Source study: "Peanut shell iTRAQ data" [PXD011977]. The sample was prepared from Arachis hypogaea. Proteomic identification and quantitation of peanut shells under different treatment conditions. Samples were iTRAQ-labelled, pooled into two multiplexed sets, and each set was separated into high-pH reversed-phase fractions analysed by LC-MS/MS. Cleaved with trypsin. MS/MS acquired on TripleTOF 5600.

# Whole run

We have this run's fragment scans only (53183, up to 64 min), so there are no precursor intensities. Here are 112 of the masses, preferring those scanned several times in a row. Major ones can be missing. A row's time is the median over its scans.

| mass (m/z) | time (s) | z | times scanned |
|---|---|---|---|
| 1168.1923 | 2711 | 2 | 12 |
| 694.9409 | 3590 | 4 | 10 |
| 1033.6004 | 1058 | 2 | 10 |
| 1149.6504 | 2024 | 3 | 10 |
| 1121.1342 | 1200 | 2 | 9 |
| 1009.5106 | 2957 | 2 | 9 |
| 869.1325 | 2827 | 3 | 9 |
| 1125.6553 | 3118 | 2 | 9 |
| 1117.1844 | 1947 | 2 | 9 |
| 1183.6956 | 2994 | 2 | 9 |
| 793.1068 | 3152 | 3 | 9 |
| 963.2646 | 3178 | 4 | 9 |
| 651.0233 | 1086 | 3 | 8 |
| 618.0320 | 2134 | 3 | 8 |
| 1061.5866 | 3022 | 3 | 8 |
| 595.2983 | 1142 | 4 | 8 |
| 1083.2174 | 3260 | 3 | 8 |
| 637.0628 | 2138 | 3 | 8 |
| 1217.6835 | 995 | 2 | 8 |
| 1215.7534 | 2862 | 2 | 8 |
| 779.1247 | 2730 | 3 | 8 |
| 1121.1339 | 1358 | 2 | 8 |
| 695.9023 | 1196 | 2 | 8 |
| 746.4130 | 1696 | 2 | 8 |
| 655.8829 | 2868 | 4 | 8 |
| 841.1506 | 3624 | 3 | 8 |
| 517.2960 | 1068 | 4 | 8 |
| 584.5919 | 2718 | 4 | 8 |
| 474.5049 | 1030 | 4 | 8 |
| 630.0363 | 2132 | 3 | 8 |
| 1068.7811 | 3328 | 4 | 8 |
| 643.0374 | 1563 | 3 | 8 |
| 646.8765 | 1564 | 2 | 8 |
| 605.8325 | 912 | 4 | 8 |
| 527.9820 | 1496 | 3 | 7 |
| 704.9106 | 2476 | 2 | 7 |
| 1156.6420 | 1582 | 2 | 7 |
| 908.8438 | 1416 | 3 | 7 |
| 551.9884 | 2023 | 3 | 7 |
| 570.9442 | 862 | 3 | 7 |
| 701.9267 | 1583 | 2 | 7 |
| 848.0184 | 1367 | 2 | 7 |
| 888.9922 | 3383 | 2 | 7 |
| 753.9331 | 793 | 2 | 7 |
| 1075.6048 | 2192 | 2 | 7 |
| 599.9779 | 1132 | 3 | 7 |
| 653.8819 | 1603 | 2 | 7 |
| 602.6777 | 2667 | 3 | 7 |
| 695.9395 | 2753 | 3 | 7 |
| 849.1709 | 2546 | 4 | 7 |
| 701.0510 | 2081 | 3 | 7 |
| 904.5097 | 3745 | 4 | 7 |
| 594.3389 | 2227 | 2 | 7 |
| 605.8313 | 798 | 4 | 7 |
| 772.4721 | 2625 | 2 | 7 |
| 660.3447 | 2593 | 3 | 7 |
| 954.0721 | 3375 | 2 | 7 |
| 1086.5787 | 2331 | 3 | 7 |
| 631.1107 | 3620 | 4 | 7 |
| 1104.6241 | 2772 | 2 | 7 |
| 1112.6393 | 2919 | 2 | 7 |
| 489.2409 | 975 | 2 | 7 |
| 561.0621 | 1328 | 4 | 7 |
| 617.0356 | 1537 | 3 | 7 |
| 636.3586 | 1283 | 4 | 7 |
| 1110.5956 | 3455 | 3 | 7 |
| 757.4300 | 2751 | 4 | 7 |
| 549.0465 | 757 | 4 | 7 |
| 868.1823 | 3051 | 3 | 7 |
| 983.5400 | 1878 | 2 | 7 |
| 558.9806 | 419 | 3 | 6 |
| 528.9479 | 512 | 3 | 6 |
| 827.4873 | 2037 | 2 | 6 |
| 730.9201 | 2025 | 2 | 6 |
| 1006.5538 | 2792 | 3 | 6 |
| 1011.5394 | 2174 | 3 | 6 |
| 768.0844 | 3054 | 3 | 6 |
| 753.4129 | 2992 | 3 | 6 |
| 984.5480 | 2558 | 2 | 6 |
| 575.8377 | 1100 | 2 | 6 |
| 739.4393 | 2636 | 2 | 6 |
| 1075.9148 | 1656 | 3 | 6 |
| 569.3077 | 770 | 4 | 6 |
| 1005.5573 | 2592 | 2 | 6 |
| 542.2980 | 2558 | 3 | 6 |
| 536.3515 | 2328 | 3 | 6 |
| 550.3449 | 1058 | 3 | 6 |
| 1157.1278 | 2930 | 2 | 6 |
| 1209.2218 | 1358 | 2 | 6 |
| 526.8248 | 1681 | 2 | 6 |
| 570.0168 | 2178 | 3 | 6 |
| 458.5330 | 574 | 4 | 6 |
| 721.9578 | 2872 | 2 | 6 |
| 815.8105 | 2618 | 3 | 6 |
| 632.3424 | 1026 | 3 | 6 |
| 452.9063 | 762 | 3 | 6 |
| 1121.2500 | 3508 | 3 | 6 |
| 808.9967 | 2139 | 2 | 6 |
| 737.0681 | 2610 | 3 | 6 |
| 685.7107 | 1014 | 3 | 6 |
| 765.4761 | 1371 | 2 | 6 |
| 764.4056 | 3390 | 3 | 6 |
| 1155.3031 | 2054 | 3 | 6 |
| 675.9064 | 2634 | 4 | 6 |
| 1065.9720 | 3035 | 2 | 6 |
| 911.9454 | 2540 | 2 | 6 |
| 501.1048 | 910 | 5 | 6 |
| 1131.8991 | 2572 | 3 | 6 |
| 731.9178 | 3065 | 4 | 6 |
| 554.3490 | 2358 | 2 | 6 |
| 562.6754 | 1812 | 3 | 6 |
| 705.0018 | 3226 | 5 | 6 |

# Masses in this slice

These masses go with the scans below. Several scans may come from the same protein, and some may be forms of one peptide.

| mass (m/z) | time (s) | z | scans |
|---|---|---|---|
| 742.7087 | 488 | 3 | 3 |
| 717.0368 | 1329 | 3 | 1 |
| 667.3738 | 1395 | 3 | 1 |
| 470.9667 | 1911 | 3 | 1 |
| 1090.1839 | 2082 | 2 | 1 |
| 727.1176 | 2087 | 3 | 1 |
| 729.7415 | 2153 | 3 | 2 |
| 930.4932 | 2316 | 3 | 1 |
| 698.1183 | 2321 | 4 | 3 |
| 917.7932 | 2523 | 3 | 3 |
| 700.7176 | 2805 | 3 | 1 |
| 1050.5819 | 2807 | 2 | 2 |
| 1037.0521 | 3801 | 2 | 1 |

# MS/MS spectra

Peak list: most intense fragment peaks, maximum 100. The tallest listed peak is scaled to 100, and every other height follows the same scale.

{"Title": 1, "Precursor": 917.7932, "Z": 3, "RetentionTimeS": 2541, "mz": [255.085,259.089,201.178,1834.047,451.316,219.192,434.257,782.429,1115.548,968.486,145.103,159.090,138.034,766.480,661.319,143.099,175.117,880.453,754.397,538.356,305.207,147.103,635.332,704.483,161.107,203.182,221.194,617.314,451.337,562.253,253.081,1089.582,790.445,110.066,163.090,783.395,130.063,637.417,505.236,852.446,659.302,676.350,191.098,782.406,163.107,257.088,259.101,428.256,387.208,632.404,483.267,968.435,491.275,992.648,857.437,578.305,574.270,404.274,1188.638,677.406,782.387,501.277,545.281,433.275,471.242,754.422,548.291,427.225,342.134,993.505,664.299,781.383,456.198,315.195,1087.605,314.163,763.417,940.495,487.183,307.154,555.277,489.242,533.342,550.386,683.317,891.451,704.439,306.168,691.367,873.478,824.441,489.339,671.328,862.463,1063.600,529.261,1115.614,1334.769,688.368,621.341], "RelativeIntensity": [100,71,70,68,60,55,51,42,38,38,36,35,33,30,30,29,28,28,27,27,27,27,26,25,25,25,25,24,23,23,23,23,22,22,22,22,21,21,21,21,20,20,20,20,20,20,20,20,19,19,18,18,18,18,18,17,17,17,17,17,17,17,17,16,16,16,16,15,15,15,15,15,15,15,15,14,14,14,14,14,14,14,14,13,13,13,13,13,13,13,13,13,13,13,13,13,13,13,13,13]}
Fragment assignments: 175.117 -> y1 +R; 852.446 -> y7; 781.383 -> y12^2; 434.257 -> b1 +(+304.21)-E; 491.275 -> b2 +G; 548.291 -> b3 +G; 1089.582 -> b8; 314.163 -> y5-17^2; 159.090 -> immonium W
Proposed peptides:
#1 (+304.21)-EGGLDAIETYVFWNAHEPSRR: 90%

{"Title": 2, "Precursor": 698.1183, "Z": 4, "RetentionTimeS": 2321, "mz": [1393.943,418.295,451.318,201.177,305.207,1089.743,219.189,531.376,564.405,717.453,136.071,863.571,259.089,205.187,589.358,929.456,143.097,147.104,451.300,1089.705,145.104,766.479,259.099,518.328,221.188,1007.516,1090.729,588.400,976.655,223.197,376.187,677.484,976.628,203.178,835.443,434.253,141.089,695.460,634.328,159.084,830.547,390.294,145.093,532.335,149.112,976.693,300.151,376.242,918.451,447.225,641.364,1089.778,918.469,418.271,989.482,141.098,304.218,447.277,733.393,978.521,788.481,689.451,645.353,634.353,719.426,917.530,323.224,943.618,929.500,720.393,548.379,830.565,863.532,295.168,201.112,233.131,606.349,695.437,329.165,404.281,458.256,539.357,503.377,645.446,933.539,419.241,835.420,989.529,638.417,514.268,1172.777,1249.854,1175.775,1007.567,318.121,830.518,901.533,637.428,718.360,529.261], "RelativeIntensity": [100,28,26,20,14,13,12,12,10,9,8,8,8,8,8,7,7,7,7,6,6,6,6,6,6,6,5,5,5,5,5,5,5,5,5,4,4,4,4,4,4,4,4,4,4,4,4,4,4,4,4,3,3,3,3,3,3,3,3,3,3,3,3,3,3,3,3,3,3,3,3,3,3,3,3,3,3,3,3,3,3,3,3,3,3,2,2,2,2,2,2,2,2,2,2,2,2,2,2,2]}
Fragment assignments: 451.318 -> y1 +K(+304.21); 564.405 -> y2 +I; 695.437 -> y3 +M; 766.479 -> y4 +A; 376.242 -> b1 +(+304.21)-A; 518.328 -> b3 +AA; 589.358 -> b4 +A; 720.393 -> b5 +M; 835.420 -> b6 +D; 1007.516 -> b8 +TA; 918.469 -> b7-18
Proposed peptides:
#1 (+304.21)-AAAAMDTAIQEDDSETVAMIK(+304.21): 90%

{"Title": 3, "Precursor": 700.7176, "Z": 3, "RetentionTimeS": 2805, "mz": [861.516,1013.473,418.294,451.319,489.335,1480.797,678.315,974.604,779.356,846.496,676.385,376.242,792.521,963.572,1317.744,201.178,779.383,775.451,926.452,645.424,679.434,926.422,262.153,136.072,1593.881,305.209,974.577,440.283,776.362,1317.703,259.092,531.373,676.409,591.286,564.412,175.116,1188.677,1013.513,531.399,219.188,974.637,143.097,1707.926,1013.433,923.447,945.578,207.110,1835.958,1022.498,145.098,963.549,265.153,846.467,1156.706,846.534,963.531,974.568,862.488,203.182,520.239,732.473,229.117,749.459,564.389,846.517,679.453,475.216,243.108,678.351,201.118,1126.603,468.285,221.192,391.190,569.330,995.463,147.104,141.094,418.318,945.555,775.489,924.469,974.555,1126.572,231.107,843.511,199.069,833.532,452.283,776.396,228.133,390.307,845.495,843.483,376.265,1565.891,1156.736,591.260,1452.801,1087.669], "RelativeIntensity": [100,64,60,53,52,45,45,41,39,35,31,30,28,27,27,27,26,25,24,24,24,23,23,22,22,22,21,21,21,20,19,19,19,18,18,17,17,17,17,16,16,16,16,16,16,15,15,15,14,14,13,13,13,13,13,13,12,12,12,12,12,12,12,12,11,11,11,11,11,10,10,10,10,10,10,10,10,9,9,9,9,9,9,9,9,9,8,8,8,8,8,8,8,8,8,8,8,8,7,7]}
Fragment assignments: 175.116 -> y1 +R; 262.153 -> y2 +S; 391.190 -> y3 +E; 520.239 -> y4 +E; 678.315 -> y6 +SA; 779.356 -> y7 +T; 926.422 -> y8 +F; 1013.473 -> y9 +S; 418.294 -> b1 +(+304.21)-L; 531.373 -> b2 +L; 645.424 -> b3 +N; 974.577 -> b6 +SEL; 1087.669 -> b7 +L; 995.463 -> y9-18; 776.362 -> y14-18^2; 843.483 -> b5-18; 1156.706 -> b8-18; 390.307 -> a1
Proposed peptides:
#1 (+304.21)-LLNSELLSFTSAEESR: 99%

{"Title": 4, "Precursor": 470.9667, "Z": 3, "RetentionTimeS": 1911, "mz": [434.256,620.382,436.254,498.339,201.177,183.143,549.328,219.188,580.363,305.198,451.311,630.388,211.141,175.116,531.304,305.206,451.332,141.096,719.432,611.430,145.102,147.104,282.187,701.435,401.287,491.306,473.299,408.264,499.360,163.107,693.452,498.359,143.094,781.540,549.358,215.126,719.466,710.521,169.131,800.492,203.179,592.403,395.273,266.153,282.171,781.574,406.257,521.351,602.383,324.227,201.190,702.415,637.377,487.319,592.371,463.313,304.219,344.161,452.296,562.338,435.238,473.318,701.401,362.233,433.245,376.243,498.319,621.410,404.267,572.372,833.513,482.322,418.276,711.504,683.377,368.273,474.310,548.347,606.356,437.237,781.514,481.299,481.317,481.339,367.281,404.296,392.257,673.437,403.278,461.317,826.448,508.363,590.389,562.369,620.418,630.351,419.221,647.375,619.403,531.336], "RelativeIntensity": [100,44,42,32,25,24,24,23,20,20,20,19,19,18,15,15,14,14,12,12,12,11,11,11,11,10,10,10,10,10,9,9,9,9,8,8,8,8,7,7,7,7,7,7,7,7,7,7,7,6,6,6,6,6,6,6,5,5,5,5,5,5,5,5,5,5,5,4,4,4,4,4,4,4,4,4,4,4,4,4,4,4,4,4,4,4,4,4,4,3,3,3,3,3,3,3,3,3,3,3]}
Fragment assignments: 175.116 -> y1 +R; 401.287 -> y3 +IL; 498.339 -> y4 +P; 611.430 -> y5 +I; 781.540 -> y7 +AV; 434.256 -> b1 +(+304.21)-E; 531.304 -> b2 +P; 630.388 -> b3 +V; 701.401 -> b4 +A; 800.492 -> b5 +V; 481.317 -> y4-17; 693.452 -> y6-17; 406.257 -> a1; 602.383 -> a3; 324.227 -> internal-IPI
Proposed peptides:
#1 (+304.21)-EPVAVIPILR: 99%

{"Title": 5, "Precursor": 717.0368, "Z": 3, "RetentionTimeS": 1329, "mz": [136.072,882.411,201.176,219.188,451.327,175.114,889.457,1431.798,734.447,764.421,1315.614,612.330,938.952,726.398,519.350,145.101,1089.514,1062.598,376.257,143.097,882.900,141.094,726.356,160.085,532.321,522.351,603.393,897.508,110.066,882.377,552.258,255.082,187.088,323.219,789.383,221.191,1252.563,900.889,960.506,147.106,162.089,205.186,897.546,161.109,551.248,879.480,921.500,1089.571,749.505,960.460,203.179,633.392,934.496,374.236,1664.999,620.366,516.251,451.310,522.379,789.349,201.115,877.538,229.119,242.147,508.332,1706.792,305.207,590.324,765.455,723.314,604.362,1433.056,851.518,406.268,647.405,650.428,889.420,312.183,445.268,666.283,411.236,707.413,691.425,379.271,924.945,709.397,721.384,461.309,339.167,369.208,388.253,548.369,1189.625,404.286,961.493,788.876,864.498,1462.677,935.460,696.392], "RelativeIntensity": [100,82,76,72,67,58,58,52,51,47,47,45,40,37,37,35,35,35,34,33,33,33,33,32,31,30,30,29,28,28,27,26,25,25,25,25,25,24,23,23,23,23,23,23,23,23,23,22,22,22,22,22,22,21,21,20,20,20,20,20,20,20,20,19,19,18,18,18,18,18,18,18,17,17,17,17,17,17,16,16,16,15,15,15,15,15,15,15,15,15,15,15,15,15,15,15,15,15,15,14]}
Fragment assignments: 312.183 -> y2 +HR; 612.330 -> y5 +SNV; 726.356 -> y6 +N; 889.420 -> y7 +Y; 960.460 -> y8 +A; 1089.514 -> y9 +E; 1252.563 -> y10 +Y; 406.268 -> b1 +(+304.21)-T; 519.350 -> b2 +L; 647.405 -> b3 +Q; 734.447 -> b4 +S; 897.508 -> b5 +Y; 1189.625 -> b7 +YE; 879.480 -> b5-18
Proposed peptides:
#1 (+304.21)-TLQSYYEAYNSNVHR: 90%

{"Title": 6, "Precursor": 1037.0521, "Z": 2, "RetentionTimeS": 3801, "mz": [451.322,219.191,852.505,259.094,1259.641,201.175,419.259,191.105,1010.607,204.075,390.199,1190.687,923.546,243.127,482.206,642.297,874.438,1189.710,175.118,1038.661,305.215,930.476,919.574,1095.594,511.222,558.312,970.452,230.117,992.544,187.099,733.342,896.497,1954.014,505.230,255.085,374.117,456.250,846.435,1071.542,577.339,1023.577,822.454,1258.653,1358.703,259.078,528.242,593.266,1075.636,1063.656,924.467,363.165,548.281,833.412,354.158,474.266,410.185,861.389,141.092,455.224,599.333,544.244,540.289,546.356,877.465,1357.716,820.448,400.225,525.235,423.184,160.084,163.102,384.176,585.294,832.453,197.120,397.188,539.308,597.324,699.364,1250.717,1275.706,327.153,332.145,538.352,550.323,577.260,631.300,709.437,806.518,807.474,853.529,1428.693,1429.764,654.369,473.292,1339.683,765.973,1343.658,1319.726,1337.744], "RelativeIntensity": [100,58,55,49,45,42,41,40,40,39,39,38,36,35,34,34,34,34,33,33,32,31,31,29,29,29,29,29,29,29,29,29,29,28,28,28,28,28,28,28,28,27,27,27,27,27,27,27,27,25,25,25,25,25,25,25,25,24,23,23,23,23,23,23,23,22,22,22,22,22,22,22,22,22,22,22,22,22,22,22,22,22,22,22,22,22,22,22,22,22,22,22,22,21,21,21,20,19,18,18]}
Fragment assignments: no assignments
Proposed peptides: unassigned

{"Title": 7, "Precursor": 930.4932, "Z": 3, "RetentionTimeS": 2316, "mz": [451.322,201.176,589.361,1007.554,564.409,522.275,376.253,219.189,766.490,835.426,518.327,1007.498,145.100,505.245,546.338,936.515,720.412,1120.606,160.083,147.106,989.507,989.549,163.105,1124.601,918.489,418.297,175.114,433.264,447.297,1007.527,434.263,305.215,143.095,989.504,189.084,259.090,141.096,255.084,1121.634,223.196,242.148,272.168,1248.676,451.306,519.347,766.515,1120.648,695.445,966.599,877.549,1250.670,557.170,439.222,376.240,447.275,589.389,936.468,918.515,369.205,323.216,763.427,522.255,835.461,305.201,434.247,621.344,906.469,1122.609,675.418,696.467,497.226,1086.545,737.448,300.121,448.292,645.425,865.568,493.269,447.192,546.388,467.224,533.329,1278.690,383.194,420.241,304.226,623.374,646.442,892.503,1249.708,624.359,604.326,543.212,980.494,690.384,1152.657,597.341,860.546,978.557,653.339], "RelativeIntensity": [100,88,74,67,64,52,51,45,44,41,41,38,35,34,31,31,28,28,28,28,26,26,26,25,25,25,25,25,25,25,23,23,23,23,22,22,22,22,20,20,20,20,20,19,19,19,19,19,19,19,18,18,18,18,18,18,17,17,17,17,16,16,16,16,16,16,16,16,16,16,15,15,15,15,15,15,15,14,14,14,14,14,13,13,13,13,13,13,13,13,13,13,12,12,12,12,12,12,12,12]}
The same neutral mass as scan 2, at another charge and at about the same time. Shared peaks include that scan's b3, b4, b6, b8, y1, y2, y3 and y4.
Fragment assignments: 451.322 -> y1 +K(+304.21); 564.409 -> y2 +I; 695.445 -> y3 +M; 766.490 -> y4 +A; 865.568 -> y5 +V; 966.599 -> y6 +T; 376.253 -> b1 +(+304.21)-A; 447.297 -> b2 +A; 518.327 -> b3 +A; 589.361 -> b4 +A; 720.412 -> b5 +M; 835.426 -> b6 +D; 936.468 -> b7 +T; 1007.527 -> b8 +A; 1120.606 -> b9 +I; 1248.676 -> b10 +Q; 918.489 -> y14-18^2; 989.504 -> b8-18; 305.215 -> whole tag
Proposed peptides:
#1 (+304.21)-AAAAMDTAIQEDDSETVAMIK(+304.21): 99%

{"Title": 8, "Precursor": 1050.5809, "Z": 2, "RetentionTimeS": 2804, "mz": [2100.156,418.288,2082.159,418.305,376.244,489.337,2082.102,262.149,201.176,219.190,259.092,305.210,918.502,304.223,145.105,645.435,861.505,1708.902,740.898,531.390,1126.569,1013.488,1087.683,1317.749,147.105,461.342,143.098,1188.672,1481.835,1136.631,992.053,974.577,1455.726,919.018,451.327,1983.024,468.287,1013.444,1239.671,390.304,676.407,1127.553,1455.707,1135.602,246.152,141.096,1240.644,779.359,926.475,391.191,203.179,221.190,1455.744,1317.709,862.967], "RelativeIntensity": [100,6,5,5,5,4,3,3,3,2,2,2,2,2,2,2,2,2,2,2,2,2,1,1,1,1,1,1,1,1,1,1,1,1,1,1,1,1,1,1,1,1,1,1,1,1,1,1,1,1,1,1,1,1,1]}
Same neutral mass as scan 3, in a different charge state and at about the same time. Shared peaks include that scan's b1, b3, b6, b7, y2, y3 and y7.
Fragment assignments: 262.149 -> y2 +SR; 391.191 -> y3 +E; 779.359 -> y7; 1013.444 -> y9 +SF; 1455.707 -> y13; 418.305 -> b1 +(+304.21)-L; 531.390 -> b2 +L; 645.435 -> b3 +N; 861.505 -> b5 +SE; 974.577 -> b6 +L; 1087.683 -> b7 +L; 390.304 -> a1
Proposed peptides:
#1 (+304.21)-LLNSELLSFTSAEESR: 90%

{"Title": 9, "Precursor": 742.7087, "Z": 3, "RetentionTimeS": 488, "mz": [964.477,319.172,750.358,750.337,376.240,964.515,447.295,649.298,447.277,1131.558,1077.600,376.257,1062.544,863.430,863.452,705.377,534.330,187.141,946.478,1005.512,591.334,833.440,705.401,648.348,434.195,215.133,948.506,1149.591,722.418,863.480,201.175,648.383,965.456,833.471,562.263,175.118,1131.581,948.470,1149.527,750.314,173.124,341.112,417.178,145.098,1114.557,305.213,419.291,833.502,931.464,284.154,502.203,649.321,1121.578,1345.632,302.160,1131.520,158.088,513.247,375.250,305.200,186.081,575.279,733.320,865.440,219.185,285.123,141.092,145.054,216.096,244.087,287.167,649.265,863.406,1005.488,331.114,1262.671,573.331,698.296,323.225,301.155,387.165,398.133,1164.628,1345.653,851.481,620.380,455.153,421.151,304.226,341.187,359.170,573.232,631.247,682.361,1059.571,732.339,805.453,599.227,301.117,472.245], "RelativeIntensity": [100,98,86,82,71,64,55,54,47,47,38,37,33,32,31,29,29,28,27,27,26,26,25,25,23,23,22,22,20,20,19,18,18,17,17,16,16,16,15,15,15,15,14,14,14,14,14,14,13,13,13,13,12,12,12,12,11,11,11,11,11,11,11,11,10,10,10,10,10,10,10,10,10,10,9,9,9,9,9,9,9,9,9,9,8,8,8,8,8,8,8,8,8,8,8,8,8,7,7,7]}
Fragment assignments: 175.118 -> y1 +R; 319.172 -> y3 +GS; 434.195 -> y4 +D; 562.263 -> y5 +Q; 649.298 -> y6 +S; 750.337 -> y7 +T; 863.430 -> y8 +I; 964.477 -> y9 +T; 447.295 -> b2 +(+304.21)-AA; 591.334 -> b4 +SG; 705.377 -> b6 +GG; 833.440 -> b7 +Q; 948.470 -> b8 +D; 1005.488 -> b9 +G; 1149.527 -> b11 +GS; 417.178 -> y4-17; 732.339 -> y7-18; 733.320 -> y7-17; 573.331 -> b4-18; 1131.520 -> b11-18; 1345.653 -> b13-18; 419.291 -> a2; 216.096 -> internal-ASG; 305.213 -> whole tag
Proposed peptides:
#1 (+304.21)-AASGGGQDGGSITITSQDGSR: 99%

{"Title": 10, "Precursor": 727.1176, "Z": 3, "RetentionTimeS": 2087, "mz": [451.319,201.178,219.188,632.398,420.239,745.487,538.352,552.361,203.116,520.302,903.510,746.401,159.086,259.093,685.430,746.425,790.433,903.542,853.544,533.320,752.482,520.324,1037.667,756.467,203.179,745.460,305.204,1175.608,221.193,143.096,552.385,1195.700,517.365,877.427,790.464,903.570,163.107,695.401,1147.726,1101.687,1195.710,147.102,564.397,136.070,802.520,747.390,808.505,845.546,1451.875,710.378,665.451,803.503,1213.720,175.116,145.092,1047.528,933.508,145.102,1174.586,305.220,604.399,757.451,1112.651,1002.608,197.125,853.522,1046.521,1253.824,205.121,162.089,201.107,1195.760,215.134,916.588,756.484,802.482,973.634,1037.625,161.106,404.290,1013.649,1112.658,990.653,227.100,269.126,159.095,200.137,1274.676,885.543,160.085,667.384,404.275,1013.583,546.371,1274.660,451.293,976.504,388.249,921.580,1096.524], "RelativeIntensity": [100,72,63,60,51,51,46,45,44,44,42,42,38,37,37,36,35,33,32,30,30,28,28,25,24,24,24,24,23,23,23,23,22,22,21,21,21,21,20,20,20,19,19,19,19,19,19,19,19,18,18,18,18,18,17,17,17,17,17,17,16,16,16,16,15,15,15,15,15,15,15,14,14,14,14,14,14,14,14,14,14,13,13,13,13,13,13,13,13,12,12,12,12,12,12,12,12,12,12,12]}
Fragment assignments: 451.319 -> y1 +K(+304.21); 552.361 -> y2 +T; 665.451 -> y3 +L; 752.482 -> y4 +S; 853.522 -> y5 +T; 420.239 -> b1 +(+304.21)-D; 533.320 -> b2 +I; 632.398 -> b3 +V; 745.487 -> b4 +L; 802.482 -> b5 +G; 1013.583 -> b7 +PN; 1112.658 -> b8 +V; 1213.720 -> b9 +T; 1195.700 -> b9-18; 604.399 -> a3; 269.126 -> internal-GPN
Proposed peptides:
#1 (+304.21)-DIVLGPNVTITSLTK(+304.21): 99%

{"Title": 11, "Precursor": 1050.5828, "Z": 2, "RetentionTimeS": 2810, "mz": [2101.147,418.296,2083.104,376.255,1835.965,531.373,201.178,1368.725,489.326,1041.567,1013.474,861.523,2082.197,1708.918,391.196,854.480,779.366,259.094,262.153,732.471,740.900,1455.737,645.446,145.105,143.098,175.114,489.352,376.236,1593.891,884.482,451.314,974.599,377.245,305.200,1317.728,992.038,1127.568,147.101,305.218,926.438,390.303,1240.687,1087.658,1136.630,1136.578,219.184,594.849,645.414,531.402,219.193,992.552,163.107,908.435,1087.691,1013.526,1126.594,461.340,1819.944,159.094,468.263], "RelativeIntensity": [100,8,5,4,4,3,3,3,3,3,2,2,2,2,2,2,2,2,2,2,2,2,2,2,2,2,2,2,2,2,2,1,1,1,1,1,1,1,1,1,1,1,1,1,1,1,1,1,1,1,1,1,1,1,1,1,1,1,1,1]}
Same precursor as scan 8 and at about the same time. Shared peaks include that scan's b1, b6, y2, y3 and y7.
Fragment assignments: 262.153 -> y2 +SR; 391.196 -> y3 +E; 779.366 -> y7; 926.438 -> y8 +F; 1013.474 -> y9 +S; 418.296 -> b1 +(+304.21)-L; 531.373 -> b2 +L; 645.414 -> b3 +N; 732.471 -> b4 +S; 974.599 -> b6 +EL; 1087.658 -> b7 +L; 390.303 -> a1; 1041.567 -> prec-18^2
Proposed peptides:
#1 (+304.21)-LLNSELLSFTSAEESR: 90%

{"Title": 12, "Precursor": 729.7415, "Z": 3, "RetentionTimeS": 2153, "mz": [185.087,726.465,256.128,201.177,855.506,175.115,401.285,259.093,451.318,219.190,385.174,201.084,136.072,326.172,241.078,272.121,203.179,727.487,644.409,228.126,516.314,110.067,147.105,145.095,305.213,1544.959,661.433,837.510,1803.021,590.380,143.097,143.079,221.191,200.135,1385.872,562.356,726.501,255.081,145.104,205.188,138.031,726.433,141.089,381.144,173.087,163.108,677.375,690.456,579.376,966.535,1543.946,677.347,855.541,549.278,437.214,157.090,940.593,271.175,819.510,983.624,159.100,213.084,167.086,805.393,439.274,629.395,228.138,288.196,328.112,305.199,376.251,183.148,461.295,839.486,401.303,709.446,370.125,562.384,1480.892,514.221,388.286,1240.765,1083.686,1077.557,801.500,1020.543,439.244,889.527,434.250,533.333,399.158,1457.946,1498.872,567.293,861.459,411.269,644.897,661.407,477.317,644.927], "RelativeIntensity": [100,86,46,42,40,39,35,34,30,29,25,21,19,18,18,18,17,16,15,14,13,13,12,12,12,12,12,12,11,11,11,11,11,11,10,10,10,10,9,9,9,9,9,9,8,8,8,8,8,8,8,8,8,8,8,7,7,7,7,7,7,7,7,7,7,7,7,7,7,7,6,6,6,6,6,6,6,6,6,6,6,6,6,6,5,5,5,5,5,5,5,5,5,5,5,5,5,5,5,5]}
Fragment assignments: 401.285 -> y3 +LIR; 516.314 -> y4 +D; 629.395 -> y5 +L; 726.465 -> y6 +P; 855.506 -> y7 +E; 644.409 -> y8^2 +K(+304.21); 1544.959 -> y11 +SAV; 1803.021 -> y13 +EE; 966.535 -> y14^2 +E; 256.128 -> b3 +(+42.01)-AAA; 385.174 -> b4 +E; 514.221 -> b5 +E; 271.175 -> y2-17; 228.138 -> a3; 326.172 -> internal-PLD; 305.213 -> whole tag
Proposed peptides:
#1 (+42.01)-AAAEEESAVK(+304.21)EPLDLIR: 99%

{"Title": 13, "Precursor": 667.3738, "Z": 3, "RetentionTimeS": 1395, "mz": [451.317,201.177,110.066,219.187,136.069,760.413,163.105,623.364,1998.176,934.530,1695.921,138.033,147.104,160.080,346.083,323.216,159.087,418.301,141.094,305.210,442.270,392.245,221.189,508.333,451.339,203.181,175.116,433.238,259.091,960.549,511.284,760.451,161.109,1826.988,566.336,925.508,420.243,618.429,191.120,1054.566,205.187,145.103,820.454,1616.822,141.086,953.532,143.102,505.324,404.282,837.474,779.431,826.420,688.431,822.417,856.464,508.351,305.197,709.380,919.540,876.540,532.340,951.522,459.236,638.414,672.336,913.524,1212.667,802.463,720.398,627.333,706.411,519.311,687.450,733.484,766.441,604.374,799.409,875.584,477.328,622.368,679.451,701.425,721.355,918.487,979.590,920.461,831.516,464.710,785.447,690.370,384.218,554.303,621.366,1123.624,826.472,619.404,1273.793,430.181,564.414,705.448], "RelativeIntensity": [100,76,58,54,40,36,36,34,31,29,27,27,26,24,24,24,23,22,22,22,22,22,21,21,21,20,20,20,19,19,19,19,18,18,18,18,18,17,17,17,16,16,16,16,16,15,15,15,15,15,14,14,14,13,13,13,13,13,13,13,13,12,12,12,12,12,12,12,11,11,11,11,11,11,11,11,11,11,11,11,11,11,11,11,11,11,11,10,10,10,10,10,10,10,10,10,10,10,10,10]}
Fragment assignments: 451.317 -> y1 +K(+304.21); 508.333 -> y2 +G; 623.364 -> y3 +D; 760.413 -> y4 +H; 392.245 -> b1 +(+304.21)-S; 505.324 -> b2 +I; 705.448 -> b4 +IS; 960.549 -> b6-18; 1123.624 -> b7-18; 477.328 -> a2; 305.210 -> whole tag
Proposed peptides:
#1 (+304.21)-SIISWSYVHDGK(+304.21): 99%

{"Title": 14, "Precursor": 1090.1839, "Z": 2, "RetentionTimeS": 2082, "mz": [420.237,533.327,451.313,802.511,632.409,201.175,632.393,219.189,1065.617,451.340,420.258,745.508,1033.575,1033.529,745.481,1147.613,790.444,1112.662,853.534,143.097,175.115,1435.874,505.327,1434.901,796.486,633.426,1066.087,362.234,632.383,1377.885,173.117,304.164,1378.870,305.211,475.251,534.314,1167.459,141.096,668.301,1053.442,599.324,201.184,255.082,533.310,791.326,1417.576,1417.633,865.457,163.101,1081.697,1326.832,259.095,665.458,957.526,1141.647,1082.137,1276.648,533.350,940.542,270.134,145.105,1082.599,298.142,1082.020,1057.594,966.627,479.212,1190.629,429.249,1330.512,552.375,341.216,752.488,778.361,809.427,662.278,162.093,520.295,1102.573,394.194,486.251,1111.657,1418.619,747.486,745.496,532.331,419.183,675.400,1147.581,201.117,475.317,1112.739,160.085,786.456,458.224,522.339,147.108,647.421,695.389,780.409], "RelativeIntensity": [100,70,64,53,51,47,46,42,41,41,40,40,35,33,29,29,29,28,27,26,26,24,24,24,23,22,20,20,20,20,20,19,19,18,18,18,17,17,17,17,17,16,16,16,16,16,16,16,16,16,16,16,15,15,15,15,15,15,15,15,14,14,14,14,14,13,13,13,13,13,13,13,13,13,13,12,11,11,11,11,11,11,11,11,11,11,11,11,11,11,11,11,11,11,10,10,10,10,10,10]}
Same neutral mass as scan 10, at another charge and at about the same time. Shared peaks include that scan's b3, b4, b8, y1, y2, y3, y4 and y5.
Fragment assignments: 451.313 -> y1 +K(+304.21); 552.375 -> y2 +T; 665.458 -> y3 +L; 752.488 -> y4 +S; 853.534 -> y5 +T; 966.627 -> y6 +I; 420.237 -> b1 +(+304.21)-D; 533.327 -> b2 +I; 632.393 -> b3 +V; 745.481 -> b4 +L; 802.511 -> b5 +G; 1112.662 -> b8 +PNV; 632.383 -> y9-17^2; 505.327 -> a2
Proposed peptides:
#1 (+304.21)-DIVLGPNVTITSLTK(+304.21): 99%

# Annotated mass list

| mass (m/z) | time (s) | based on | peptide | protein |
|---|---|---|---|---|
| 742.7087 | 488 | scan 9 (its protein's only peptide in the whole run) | (+304.21)-AASGGGQDGGSITITSQDGSR | AIG1-type G domain-containing protein (A0A444ZX02) (rests on one peptide) |
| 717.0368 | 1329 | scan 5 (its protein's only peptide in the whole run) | (+304.21)-TLQSYYEAYNSNVHR | cysteine desulfurase (A0A445EFU9) (rests on one peptide) |
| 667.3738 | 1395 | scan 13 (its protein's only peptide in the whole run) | (+304.21)-SIISWSYVHDGK(+304.21) | MLP-like protein (A0A444XGA6) (rests on one peptide) |
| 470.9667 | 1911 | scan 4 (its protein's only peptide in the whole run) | (+304.21)-EPVAVIPILR | uracil phosphoribosyltransferase (A0A445EBJ5) (rests on one peptide) |
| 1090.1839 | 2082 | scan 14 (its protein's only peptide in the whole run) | (+304.21)-DIVLGPNVTITSLTK(+304.21) | Allene oxide synthase (A0A445B0S3) (rests on one peptide) |
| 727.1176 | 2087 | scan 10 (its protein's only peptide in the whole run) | (+304.21)-DIVLGPNVTITSLTK(+304.21) | Allene oxide synthase (A0A445B0S3) (rests on one peptide) |
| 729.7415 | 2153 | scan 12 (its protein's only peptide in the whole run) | (+42.01)-AAAEEESAVK(+304.21)EPLDLIR | Sm domain-containing protein (A0A444YX81) (rests on one peptide) |
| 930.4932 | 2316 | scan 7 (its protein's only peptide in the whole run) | (+304.21)-AAAAMDTAIQEDDSETVAMIK(+304.21) | NifU-like protein 4 (A0A444XU50) (rests on one peptide) |
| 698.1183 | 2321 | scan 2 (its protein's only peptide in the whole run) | (+304.21)-AAAAMDTAIQEDDSETVAMIK(+304.21) | NifU-like protein 4 (A0A444XU50) (rests on one peptide) |
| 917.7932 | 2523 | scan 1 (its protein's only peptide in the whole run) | (+304.21)-EGGLDAIETYVFWNAHEPSRR | Beta-galactosidase (A0A445BCW3) (rests on one peptide) |
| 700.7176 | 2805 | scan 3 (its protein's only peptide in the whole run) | (+304.21)-LLNSELLSFTSAEESR | Glucose-6-phosphate 1-dehydrogenase (A0A445DAE4) (rests on one peptide) |
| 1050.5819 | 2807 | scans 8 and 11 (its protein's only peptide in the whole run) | (+304.21)-LLNSELLSFTSAEESR | Glucose-6-phosphate 1-dehydrogenase (A0A445DAE4) (rests on one peptide) |
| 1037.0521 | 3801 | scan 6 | unknown | - |